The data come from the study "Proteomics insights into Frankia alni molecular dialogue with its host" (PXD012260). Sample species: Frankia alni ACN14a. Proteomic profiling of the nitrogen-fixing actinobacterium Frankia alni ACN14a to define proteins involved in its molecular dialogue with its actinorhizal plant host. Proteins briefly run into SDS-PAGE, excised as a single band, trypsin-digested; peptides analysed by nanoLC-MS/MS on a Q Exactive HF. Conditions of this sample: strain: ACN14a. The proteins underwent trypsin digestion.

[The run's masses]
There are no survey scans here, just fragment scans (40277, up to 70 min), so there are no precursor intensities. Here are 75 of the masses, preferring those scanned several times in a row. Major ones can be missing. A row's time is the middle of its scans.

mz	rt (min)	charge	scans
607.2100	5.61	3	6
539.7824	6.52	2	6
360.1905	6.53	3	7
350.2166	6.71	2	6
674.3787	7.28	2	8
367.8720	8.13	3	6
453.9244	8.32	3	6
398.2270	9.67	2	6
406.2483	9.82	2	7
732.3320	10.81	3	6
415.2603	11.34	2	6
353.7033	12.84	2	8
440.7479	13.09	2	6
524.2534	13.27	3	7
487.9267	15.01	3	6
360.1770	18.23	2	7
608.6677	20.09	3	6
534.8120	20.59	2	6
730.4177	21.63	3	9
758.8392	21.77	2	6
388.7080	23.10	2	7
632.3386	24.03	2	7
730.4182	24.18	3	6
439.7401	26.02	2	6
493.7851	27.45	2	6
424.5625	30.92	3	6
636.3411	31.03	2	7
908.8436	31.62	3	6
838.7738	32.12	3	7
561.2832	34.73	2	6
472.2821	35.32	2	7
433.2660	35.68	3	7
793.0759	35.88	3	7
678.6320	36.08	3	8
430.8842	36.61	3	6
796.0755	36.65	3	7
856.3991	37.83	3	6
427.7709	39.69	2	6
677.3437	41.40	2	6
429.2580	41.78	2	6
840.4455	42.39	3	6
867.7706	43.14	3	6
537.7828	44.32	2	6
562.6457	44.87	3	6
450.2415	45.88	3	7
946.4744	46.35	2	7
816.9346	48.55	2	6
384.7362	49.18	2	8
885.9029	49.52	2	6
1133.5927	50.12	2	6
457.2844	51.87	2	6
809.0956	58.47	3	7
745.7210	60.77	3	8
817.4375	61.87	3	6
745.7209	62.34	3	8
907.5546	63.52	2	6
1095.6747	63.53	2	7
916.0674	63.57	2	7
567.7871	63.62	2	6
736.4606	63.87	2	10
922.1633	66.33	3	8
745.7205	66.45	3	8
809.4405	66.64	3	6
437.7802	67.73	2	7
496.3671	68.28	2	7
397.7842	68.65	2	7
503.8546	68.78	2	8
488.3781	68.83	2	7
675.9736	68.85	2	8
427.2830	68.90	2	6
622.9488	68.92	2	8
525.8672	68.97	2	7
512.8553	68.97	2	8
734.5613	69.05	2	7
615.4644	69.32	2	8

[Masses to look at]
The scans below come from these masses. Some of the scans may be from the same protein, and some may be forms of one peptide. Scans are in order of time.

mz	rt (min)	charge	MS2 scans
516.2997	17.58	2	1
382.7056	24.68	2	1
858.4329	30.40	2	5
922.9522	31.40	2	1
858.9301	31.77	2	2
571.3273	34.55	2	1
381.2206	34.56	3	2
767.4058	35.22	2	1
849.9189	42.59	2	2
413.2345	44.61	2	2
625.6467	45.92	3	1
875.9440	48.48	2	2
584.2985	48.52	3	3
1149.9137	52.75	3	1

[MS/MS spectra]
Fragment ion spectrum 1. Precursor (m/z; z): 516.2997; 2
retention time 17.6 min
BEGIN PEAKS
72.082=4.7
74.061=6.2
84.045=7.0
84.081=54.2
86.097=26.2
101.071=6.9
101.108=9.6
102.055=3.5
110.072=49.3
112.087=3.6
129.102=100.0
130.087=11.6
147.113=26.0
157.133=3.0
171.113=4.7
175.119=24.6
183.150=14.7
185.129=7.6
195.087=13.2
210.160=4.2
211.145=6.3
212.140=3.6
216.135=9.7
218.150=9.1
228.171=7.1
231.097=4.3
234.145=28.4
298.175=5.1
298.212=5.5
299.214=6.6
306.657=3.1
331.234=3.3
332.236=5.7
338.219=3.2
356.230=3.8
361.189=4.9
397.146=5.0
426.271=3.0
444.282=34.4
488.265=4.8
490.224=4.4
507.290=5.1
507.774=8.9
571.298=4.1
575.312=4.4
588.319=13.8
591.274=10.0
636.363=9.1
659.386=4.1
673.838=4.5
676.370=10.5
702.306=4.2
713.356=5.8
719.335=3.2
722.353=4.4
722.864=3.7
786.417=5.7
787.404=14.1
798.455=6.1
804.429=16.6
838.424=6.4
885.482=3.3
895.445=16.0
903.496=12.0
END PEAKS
Ions assigned:
y1	147.113
y2	234.145
y4	444.282
y6	676.370
y7	804.429
y8	903.496
b2	228.171
b3	356.230
b5	588.319
b7	798.455
b8	885.482
y1-H2O	129.102
y1-NH3	130.087
y2-H2O	216.135
y4-H2O	426.271
y7-H2O	786.417
y7-NH3	787.404
b2-H2O	210.160
b2-NH3	211.145
b3-H2O	338.219
a1	101.108
parent-H2O(2+)	507.290
internal-PLS	298.175
immonium V	72.082
immonium T	74.061
immonium Q-NH3	84.045
immonium K-NH3	84.081
immonium L/I	86.097
immonium Q	101.071
ID: KVQTMPLSK (prob. 99%)

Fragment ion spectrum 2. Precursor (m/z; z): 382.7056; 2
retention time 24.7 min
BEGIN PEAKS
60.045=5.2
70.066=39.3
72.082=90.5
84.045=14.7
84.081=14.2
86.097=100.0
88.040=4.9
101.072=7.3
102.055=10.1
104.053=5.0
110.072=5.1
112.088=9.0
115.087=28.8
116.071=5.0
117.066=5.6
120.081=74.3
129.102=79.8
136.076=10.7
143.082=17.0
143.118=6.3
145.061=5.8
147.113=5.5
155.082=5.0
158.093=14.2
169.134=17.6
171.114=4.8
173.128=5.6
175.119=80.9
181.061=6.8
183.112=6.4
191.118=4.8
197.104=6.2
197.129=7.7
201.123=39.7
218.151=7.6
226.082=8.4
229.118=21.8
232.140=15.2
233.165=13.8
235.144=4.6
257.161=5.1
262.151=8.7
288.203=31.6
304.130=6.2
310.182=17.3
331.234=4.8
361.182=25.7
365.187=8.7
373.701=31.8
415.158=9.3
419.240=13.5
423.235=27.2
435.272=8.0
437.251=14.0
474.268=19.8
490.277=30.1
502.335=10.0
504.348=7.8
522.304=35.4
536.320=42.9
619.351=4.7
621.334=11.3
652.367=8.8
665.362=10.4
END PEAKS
Ions assigned: no ion series assigned
ID: unknown

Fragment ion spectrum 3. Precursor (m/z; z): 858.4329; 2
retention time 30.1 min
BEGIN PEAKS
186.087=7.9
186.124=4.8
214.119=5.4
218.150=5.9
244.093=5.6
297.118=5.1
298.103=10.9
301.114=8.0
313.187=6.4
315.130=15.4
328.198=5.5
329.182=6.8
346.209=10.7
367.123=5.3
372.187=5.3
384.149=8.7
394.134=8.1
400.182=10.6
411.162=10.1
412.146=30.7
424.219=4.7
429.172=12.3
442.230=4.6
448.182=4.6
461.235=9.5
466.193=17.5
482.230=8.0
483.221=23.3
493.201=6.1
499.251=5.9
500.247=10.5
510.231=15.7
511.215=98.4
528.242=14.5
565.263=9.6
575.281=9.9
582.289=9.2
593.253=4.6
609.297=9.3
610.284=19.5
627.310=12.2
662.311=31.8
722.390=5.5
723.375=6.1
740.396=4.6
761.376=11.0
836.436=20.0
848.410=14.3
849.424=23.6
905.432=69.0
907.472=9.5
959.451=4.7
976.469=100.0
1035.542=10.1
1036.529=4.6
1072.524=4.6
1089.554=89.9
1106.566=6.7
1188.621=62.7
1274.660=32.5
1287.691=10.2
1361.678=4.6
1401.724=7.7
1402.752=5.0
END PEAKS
Ions assigned:
y2	218.150
y3	346.209
y4	461.235
y5	575.281
y6	662.311
y7	761.376
y8	848.410
y9	905.432
y10	976.469
y11	1089.554
y12	1188.621
y13	1287.691
y14	1401.724
b2	186.087
b3	315.130
b4	429.172
b5	528.242
b6	627.310
b7	740.396
y3-H2O	328.198
y3-NH3	329.182
y10-NH3	959.451
y11-NH3	1072.524
b3-H2O	297.118
b3-NH3	298.103
b4-H2O	411.162
b4-NH3	412.146
b5-H2O	510.231
b5-NH3	511.215
b6-H2O	609.297
b6-NH3	610.284
b7-H2O	722.390
a5	500.247
parent-H2O(2+)	849.424
internal-NV-CO	186.124
internal-NV	214.119
internal-EN	244.093
internal-GEN	301.114
internal-NVV	313.187
internal-GENV	400.182
internal-ENVV	442.230
ID: QGENVVIAGSVSNDQAK (prob. 99%)

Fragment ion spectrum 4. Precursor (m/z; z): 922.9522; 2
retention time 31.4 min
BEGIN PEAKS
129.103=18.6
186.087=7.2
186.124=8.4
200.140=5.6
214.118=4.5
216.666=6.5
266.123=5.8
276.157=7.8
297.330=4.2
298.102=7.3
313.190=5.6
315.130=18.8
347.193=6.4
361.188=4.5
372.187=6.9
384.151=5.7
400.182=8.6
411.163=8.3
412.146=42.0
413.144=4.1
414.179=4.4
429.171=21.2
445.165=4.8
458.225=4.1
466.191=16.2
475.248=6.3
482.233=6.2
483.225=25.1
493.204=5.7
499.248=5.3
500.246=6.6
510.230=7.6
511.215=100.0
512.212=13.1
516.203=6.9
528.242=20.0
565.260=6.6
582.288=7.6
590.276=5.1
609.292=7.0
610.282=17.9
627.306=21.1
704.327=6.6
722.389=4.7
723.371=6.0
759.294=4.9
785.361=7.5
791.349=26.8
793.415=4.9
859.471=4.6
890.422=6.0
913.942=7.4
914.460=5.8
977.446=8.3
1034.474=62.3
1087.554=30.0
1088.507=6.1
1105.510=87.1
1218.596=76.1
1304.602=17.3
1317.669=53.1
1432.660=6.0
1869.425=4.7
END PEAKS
Compared with scan 3, the neutral mass is about 129.04 Da heavier. Recurring here: that scan's b2, b3, b4, b5 and b6. Shifted by that mass: that scan's y2 to 347.193 (y3 here), y3 to 475.248 (y4 here), y4 to 590.276 (y5 here), y5 to 704.327 (y6 here), y6 to 791.349 (y7 here).
Ions assigned:
y2	276.157
y3	347.193
y4	475.248
y5	590.276
y6	704.327
y7	791.349
y8	890.422
y9	977.446
y10	1034.474
y11	1105.510
y12	1218.596
y13	1317.669
b2	186.087
b3	315.130
b4	429.171
b5	528.242
b6	627.306
y4-NH3	458.225
b3-NH3	298.102
b4-H2O	411.163
b4-NH3	412.146
b5-H2O	510.230
b5-NH3	511.215
b6-H2O	609.292
b6-NH3	610.282
b7-H2O	722.389
b7-NH3	723.371
b8-H2O	793.415
a5	500.246
parent-H2O(2+)	913.942
internal-NV-CO	186.124
internal-AK	200.140
internal-NV	214.118
internal-GENV	400.182
internal-SNDQ	445.165
ID: QGENVVIAGSVSNDQAKE (prob. 99%)

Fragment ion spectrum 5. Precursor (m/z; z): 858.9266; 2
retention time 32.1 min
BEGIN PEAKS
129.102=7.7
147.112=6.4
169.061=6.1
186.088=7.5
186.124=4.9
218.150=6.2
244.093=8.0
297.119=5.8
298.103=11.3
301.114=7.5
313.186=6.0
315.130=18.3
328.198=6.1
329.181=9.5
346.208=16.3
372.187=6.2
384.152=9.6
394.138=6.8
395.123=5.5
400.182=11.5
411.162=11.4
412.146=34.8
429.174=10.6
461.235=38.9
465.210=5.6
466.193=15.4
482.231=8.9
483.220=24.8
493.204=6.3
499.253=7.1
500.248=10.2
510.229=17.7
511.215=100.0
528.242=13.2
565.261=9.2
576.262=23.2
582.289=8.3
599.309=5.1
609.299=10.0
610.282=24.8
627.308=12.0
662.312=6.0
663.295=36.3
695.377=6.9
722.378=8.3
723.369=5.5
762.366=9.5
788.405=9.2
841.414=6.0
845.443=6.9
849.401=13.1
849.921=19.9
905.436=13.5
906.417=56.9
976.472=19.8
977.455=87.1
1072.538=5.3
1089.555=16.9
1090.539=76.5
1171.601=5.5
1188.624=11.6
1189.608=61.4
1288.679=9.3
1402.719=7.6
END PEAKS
Compared with scan 3, the neutral mass is about 0.99 Da heavier. The peaks in common include scan 3's b2, b3, b4, b5, b6, y2, y3 and y4. Moved by the same mass: scan 3's y5 to 576.262, y6 to 663.295, y7 to 762.366, y8 to 849.401, y9 to 906.417.
Ions assigned:
y1	147.112
y2	218.150
y3	346.208
y4	461.235
y5	576.262
y6	663.295
y7	762.366
y8	849.401
y9	906.417
y10	977.455
y11	1090.539
y12	1189.608
y13	1288.679
y14	1402.719
b2	186.088
b3	315.130
b4	429.174
b5	528.242
b6	627.308
y1-H2O	129.102
y3-H2O	328.198
y3-NH3	329.181
y11-H2O	1072.538
y12-H2O	1171.601
b2-NH3	169.061
b3-H2O	297.119
b3-NH3	298.103
b4-H2O	411.162
b4-NH3	412.146
b5-H2O	510.229
b5-NH3	511.215
b6-H2O	609.299
b6-NH3	610.282
b7-H2O	722.378
b7-NH3	723.369
a5	500.248
parent-H2O(2+)	849.921
internal-EN	244.093
internal-GEN	301.114
internal-NVV	313.186
internal-GENV	400.182
ID: QGENVVIAGSVSN(+0.98)DQAK (prob. 99%)

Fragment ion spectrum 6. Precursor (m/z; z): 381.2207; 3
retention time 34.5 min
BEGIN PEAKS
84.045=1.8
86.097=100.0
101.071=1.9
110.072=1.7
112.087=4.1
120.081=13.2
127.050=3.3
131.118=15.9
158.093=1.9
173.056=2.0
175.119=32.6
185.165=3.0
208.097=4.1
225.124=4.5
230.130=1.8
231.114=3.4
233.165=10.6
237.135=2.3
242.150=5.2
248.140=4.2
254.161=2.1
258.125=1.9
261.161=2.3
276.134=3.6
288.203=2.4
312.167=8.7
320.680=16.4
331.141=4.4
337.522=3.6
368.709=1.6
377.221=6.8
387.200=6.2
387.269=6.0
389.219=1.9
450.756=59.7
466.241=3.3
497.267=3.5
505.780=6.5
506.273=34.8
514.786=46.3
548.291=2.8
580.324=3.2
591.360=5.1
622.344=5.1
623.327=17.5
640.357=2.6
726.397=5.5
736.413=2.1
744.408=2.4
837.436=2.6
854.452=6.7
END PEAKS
Ions assigned:
y1	175.119
y3	387.200
y5	640.357
y5(2+)	320.680
y6(2+)	377.221
y7(2+)	450.756
y8(2+)	514.786
b2	242.150
b3	389.219
y1-NH3	158.093
y5-H2O	622.344
y5-NH3	623.327
y5-NH3(2+)	312.167
y6-NH3	736.413
y6-NH3(2+)	368.709
y8-H2O(2+)	505.780
y8-NH3(2+)	506.273
b2-NH3	225.124
internal-FL-CO	233.165
internal-QF-CO	248.140
internal-PR	254.161
internal-FL	261.161
internal-QF	276.134
internal-PRPD	466.241
immonium Q-NH3	84.045
immonium L/I	86.097
immonium Q	101.071
immonium R-NH3	112.087
immonium F	120.081
ID: IQFLPRPDR (prob. 99%)

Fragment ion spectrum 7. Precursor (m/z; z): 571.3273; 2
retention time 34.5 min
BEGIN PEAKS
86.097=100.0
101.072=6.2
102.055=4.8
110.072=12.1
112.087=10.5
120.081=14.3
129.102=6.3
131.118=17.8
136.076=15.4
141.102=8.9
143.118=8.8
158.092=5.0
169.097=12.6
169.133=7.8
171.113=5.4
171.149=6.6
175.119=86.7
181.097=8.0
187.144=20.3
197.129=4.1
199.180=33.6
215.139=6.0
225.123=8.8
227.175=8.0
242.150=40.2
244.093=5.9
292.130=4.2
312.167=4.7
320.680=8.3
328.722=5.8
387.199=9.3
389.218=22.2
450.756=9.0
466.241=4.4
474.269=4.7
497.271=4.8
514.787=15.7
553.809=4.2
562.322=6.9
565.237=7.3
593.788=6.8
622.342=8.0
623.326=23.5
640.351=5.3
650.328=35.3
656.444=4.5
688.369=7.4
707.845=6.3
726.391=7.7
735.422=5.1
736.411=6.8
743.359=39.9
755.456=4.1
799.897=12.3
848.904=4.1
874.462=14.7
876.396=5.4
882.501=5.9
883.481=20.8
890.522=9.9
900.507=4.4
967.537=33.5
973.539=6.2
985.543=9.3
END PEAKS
The same neutral mass as scan 6, in a different charge state and at about the same time. Recurring here: scan 6's b2, b3, y1, y3, y5, y5(2+), y7(2+) and y8(2+).
Ions assigned:
y1	175.119
y3	387.199
y5	640.351
y5(2+)	320.680
y7	900.507
y7(2+)	450.756
y8(2+)	514.787
b2	242.150
b3	389.218
b6	755.456
b8	967.537
y1-NH3	158.092
y5-H2O	622.342
y5-NH3	623.326
y5-NH3(2+)	312.167
y6-H2O	735.422
y6-NH3	736.411
y7-H2O	882.501
y7-NH3	883.481
b2-NH3	225.123
parent-H2O(2+)	562.322
internal-PRPD	466.241
immonium L/I	86.097
immonium Q	101.072
immonium R-NH3	112.087
immonium F	120.081
ID: IQFLPRPDR (prob. 99%)

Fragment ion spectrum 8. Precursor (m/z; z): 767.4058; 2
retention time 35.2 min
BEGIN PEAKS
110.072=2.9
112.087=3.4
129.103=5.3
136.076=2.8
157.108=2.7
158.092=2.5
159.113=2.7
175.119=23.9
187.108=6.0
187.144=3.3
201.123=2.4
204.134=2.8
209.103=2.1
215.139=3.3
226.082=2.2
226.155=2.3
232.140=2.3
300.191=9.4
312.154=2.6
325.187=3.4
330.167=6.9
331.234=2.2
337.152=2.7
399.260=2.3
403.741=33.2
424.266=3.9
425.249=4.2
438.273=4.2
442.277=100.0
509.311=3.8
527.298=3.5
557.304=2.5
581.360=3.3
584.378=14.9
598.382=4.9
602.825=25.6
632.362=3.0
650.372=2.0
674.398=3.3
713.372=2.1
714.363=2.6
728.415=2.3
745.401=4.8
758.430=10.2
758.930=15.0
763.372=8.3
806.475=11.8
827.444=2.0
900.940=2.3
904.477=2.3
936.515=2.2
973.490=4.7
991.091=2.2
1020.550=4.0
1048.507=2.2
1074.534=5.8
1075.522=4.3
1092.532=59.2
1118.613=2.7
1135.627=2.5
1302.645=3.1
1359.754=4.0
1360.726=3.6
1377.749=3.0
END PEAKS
Ions assigned:
y1	175.119
y2	232.140
y4	442.277
y5	557.304
y7	827.444
y10(2+)	602.825
b2	215.139
b3	330.167
b9	1092.532
y1-H2O	157.108
y1-NH3	158.092
y4-H2O	424.266
y4-NH3	425.249
y8-NH3	973.490
b3-H2O	312.154
a2	187.144
immonium R-NH3	112.087
immonium Y	136.076
ID: ITDLTYNRDPLGR (prob. 99%)

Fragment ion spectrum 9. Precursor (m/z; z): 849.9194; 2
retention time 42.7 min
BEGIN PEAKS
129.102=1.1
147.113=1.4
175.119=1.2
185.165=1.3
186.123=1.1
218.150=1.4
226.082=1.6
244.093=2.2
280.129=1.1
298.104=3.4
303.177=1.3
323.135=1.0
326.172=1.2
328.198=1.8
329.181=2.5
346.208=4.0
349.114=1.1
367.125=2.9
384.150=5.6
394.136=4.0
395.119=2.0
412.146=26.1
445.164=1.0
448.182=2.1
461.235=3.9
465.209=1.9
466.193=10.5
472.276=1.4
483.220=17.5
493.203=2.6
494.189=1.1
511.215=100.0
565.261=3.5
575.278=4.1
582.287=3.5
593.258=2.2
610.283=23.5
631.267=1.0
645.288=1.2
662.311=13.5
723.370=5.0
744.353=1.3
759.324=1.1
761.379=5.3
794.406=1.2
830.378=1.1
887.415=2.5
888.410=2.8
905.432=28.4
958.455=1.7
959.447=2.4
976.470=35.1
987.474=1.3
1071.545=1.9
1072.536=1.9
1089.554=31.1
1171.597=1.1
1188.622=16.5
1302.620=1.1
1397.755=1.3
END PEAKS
Against scan 3, the neutral mass is about 17.03 Da lighter. Shared peaks include that scan's y4, y5, y6, y7, y9, y10, y11 and y12. Shifted by that mass: that scan's b3 to 298.104, b4 to 412.146, b5 to 511.215, b6 to 610.283, b7 to 723.370.
Ions assigned:
y1	147.113
y2	218.150
y3	346.208
y4	461.235
y5	575.278
y6	662.311
y7	761.379
y9	905.432
y10	976.470
y11	1089.554
y12	1188.622
b3	298.104
b4	412.146
b5	511.215
b6	610.283
b7	723.370
b8	794.406
y1-H2O	129.102
y3-H2O	328.198
y3-NH3	329.181
y6-NH3	645.288
y7-NH3	744.353
y9-H2O	887.415
y9-NH3	888.410
y10-H2O	958.455
y10-NH3	959.447
y11-H2O	1071.545
y11-NH3	1072.536
y12-NH3	1171.597
b4-H2O	394.136
b4-NH3	395.119
b5-H2O	493.203
b5-NH3	494.189
b6-NH3	593.258
a4	384.150
a5	483.220
a6	582.287
internal-EN-H2O	226.082
internal-EN	244.093
ID: (-17.03)-QGENVVIAGSVSNDQAK (prob. 99%)

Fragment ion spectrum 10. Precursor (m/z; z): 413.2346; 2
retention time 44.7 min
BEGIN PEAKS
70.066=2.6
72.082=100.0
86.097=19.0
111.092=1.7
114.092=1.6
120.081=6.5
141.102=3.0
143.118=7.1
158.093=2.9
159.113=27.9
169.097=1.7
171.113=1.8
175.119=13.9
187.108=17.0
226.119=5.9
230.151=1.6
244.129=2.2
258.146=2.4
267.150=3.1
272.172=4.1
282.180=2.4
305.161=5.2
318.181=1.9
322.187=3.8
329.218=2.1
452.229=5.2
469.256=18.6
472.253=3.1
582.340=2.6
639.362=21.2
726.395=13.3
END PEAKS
Ions assigned:
y1	175.119
y2	322.187
y3	469.256
y4	582.340
y5	639.362
y6	726.395
b2	187.108
b3	244.129
y1-NH3	158.093
y2-NH3	305.161
y3-NH3	452.229
b2-H2O	169.097
b3-H2O	226.119
a2	159.113
internal-GI-CO	143.118
internal-GI	171.113
internal-SGI	258.146
internal-GIF	318.181
immonium V	72.082
immonium L/I	86.097
immonium F	120.081
ID: VSGIFFR (prob. 99%)

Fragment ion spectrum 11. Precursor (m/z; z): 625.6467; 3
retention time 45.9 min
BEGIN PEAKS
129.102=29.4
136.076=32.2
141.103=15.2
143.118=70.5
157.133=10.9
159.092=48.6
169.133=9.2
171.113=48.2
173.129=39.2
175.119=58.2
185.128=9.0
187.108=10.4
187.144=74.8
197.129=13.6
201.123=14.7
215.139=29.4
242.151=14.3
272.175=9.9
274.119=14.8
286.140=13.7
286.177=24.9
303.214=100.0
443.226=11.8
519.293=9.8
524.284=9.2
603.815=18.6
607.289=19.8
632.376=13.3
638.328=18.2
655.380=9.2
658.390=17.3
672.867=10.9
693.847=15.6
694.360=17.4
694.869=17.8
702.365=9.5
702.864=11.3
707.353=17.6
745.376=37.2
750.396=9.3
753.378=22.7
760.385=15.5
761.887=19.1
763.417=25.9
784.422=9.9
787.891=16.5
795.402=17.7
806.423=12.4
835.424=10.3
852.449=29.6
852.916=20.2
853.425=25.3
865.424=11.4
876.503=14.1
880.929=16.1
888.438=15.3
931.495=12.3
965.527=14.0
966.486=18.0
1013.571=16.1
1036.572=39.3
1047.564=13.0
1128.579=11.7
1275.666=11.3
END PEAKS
Ions assigned:
y1	175.119
y2	303.214
y4	519.293
y5	632.376
y6	763.417
y7	876.503
y8	1013.571
y9	1128.579
y10	1275.666
y10(2+)	638.328
y11(2+)	702.365
y12(2+)	795.402
y13(2+)	852.916
y14(2+)	888.438
b2	171.113
b3	286.140
y11-NH3(2+)	693.847
a2	143.118
immonium W	159.092
y11(2+) isotope	702.864
y13(2+) isotope	853.425
ID: VADWQFDHLMITDKR (prob. 99%)

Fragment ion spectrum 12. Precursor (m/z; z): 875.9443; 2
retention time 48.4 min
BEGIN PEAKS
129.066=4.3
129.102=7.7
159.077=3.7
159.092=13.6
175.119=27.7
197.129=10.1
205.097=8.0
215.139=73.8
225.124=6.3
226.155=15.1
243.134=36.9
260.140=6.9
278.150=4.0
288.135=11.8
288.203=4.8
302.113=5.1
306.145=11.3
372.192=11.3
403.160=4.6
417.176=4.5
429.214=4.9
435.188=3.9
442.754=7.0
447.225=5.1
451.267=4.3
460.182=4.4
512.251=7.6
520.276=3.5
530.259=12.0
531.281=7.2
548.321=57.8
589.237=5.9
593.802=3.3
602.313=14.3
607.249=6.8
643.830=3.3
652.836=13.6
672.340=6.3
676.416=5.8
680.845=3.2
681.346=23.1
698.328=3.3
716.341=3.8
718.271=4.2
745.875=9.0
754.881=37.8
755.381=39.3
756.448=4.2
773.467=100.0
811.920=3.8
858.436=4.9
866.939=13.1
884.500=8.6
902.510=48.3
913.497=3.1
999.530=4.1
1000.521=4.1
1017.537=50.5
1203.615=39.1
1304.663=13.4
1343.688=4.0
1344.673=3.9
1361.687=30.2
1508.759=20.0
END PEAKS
Ions assigned:
y1	175.119
y2	288.203
y3	451.267
y4	548.321
y5	676.416
y6	773.467
y7	902.510
y8	1017.537
y9	1203.615
y9(2+)	602.313
y10	1304.663
y10(2+)	652.836
y11	1361.687
y11(2+)	681.346
y12	1508.759
y12(2+)	754.881
b2	243.134
b4	447.225
y6-NH3	756.448
y7-H2O	884.500
y7-H2O(2+)	442.754
y8-H2O	999.530
y9-NH3(2+)	593.802
y10-H2O(2+)	643.830
y11-H2O(2+)	672.340
y12-H2O(2+)	745.875
b2-H2O	225.124
b3-H2O	372.192
b4-H2O	429.214
b5-H2O	530.259
b6-H2O	716.341
a2	215.139
parent-H2O(2+)	866.939
internal-GT	159.077
internal-FG	205.097
internal-PK	226.155
internal-TW-CO	260.140
internal-TW	288.135
internal-WD	302.113
internal-FGT	306.145
internal-TWD	403.160
internal-GTWD	460.182
immonium W	159.092
y12(2+) isotope	755.381
ID: EIFGTWDEPKPYIR (prob. 99%)

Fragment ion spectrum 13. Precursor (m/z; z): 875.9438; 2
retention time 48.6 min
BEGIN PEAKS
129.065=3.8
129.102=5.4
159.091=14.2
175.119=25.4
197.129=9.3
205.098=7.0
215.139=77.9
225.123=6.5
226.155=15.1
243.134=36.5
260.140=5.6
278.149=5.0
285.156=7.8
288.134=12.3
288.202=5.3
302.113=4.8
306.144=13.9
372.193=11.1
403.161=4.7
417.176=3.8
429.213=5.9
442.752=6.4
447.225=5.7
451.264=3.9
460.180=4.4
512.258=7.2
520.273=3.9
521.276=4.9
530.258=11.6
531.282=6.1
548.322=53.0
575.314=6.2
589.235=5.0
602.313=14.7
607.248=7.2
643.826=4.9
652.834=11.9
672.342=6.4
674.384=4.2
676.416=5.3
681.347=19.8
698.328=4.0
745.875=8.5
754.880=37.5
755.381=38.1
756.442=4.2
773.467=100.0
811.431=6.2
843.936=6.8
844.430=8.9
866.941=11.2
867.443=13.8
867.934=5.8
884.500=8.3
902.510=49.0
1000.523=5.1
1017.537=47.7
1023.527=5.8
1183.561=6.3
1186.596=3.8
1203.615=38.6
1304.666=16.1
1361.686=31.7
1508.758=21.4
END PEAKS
The same precursor as scan 12 and at about the same time. Shared peaks include scan 12's y9, y9(2+), y10, y10(2+), y11, y11(2+), y12 and y12(2+).
Ions assigned:
y1	175.119
y2	288.202
y3	451.264
y4	548.322
y5	676.416
y6	773.467
y7	902.510
y8	1017.537
y9	1203.615
y9(2+)	602.313
y10	1304.666
y10(2+)	652.834
y11	1361.686
y11(2+)	681.347
y12	1508.758
y12(2+)	754.880
y13(2+)	811.431
b2	243.134
b4	447.225
y6-NH3	756.442
y7-H2O	884.500
y7-H2O(2+)	442.752
y9-NH3	1186.596
y10-H2O(2+)	643.826
y11-H2O(2+)	672.342
y12-H2O(2+)	745.875
b2-H2O	225.123
b3-H2O	372.193
b4-H2O	429.213
b5-H2O	530.258
a2	215.139
parent-H2O(2+)	866.941
internal-FG	205.098
internal-PK	226.155
internal-TW-CO	260.140
internal-TW	288.134
internal-WD	302.113
internal-FGT	306.144
internal-TWD	403.161
internal-GTWD	460.180
immonium W	159.091
y12(2+) isotope	755.381
parent-H2O(2+) isotope	867.443
ID: EIFGTWDEPKPYIR (prob. 99%)

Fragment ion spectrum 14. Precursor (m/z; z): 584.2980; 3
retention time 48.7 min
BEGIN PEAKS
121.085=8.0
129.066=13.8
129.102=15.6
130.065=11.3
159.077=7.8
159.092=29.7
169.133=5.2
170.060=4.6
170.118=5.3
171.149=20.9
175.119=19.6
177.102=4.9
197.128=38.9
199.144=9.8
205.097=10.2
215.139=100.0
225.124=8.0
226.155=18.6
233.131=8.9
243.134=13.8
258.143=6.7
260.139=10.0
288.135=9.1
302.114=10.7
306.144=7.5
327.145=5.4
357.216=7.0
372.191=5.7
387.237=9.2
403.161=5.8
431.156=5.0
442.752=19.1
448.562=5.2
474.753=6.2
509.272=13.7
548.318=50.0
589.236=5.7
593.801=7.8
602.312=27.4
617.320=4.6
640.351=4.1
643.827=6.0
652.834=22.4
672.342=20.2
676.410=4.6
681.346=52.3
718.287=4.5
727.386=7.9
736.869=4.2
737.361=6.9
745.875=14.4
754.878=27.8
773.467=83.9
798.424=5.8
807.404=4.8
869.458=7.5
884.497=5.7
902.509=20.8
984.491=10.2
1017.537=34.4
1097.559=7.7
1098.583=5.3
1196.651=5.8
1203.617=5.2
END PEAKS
Same neutral mass as scan 13, at another charge and at about the same time. The peaks in common include scan 13's y6, y7, y8, y9, y9(2+), y10(2+), y11(2+) and y12(2+).
Ions assigned:
y1	175.119
y4	548.318
y5	676.410
y6	773.467
y6(2+)	387.237
y7	902.509
y8	1017.537
y8(2+)	509.272
y9	1203.617
y9(2+)	602.312
y10(2+)	652.834
y11(2+)	681.346
y12(2+)	754.878
b2	243.134
y7-H2O	884.497
y7-H2O(2+)	442.752
y9-NH3(2+)	593.801
y10-H2O(2+)	643.827
y11-H2O(2+)	672.342
y12-H2O(2+)	745.875
b2-H2O	225.124
b3-H2O	372.191
a2	215.139
internal-GT	159.077
internal-FG-CO	177.102
internal-FG	205.097
internal-PK	226.155
internal-TW-CO	260.139
internal-TW	288.135
internal-WD	302.114
internal-FGT	306.144
internal-TWD	403.161
internal-WDE	431.156
immonium W	159.092
ID: EIFGTWDEPKPYIR (prob. 99%)
Another precursor seems to contribute: VVTGVVVLDAASGTLHGR, 3+, precursor 584.33. Ions: b2 199.144, b4 357.216, y6 640.351, y7 727.386, y8 798.424, y9 869.458, y10 984.491

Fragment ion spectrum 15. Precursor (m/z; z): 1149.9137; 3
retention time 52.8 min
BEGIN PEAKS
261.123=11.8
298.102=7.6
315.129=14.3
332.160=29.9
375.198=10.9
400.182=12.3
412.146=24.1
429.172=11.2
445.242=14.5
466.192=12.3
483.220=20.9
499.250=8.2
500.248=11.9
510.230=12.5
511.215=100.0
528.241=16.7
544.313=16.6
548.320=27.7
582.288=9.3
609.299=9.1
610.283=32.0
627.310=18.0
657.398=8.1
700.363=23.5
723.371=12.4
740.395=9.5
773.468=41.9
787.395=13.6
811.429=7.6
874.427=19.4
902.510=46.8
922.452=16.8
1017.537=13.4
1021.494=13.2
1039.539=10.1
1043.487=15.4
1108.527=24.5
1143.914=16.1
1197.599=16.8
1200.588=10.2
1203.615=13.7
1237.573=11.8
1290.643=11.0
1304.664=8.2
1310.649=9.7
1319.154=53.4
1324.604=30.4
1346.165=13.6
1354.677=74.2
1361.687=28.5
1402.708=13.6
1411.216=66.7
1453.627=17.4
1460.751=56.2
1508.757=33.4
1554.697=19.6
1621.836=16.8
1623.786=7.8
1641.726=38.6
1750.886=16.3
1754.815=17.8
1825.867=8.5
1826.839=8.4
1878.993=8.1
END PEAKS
Relative to scan 4, the neutral mass is about 1602.83 Da heavier. Shared peaks include that scan's b3, b4, b5 and b6. Shifted by that mass: that scan's y2 to 1878.993 (y15 here).
Ions assigned:
y4	548.320
y6	773.468
y7	902.510
y8	1017.537
y9	1203.615
y10	1304.664
y11	1361.687
y12	1508.757
y13	1621.836
y14	1750.886
y15	1878.993
y17(2+)	1039.539
y20(2+)	1197.599
y22(2+)	1290.643
y23(2+)	1319.154
y24(2+)	1354.677
y25(2+)	1411.216
y26(2+)	1460.751
b3	315.129
b4	429.172
b5	528.241
b6	627.310
b7	740.395
b8	811.429
y23-NH3(2+)	1310.649
y24-NH3(2+)	1346.165
y25-NH3(2+)	1402.708
b3-NH3	298.102
b4-NH3	412.146
b5-H2O	510.230
b5-NH3	511.215
b6-H2O	609.299
b6-NH3	610.283
b7-NH3	723.371
a5	500.248
parent-H2O(3+)	1143.914
internal-PY	261.123
internal-GENV	400.182
ID: QGENVVIAGSVSNDQAKEIFGTWDEPKPYIR (prob. 99%)

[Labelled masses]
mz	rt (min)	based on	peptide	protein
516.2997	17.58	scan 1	KVQTMPLSK	YdbS-like PH domain-containing protein (Q0RP62)
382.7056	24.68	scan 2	unlabelled	-
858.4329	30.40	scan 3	QGENVVIAGSVSNDQAK	Anti-oxydant protein, AhpC/TSA family (Q0RTW8)
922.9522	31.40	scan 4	QGENVVIAGSVSNDQAKE	Anti-oxydant protein, AhpC/TSA family (Q0RTW8)
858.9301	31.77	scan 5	QGENVVIAGSVSN(+0.98)DQAK	Anti-oxydant protein, AhpC/TSA family (Q0RTW8)
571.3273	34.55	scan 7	IQFLPRPDR	YdbS-like PH domain-containing protein (Q0RP62)
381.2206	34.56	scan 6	IQFLPRPDR	YdbS-like PH domain-containing protein (Q0RP62)
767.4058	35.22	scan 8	ITDLTYNRDPLGR	YdbS-like PH domain-containing protein (Q0RP62)
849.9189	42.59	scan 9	(-17.03)-QGENVVIAGSVSNDQAK	Anti-oxydant protein, AhpC/TSA family (Q0RTW8)
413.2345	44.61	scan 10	VSGIFFR	YdbS-like PH domain-containing protein (Q0RP62)
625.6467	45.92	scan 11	VADWQFDHLMITDKR	YdbS-like PH domain-containing protein (Q0RP62)
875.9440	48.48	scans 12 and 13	EIFGTWDEPKPYIR	Anti-oxydant protein, AhpC/TSA family (Q0RTW8)
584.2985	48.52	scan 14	EIFGTWDEPKPYIR	Anti-oxydant protein, AhpC/TSA family (Q0RTW8)
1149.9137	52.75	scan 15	QGENVVIAGSVSNDQAKEIFGTWDEPKPYIR	Anti-oxydant protein, AhpC/TSA family (Q0RTW8)

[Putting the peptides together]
- Scans 1, 6, 7, 8, 10 and 11: 5 peptides of YdbS-like PH domain-containing protein (FRAAL2022, Q0RP62). These scans cover residues 83-97, 101-129 and 150-158 of its 178 residues.
- Scans 3, 4, 5, 9, 12, 13, 14 and 15: 4 peptides of Anti-oxydant protein, AhpC/TSA family (FRAAL0302, Q0RTW8). These scans cover residues 182-212 of its 219 residues.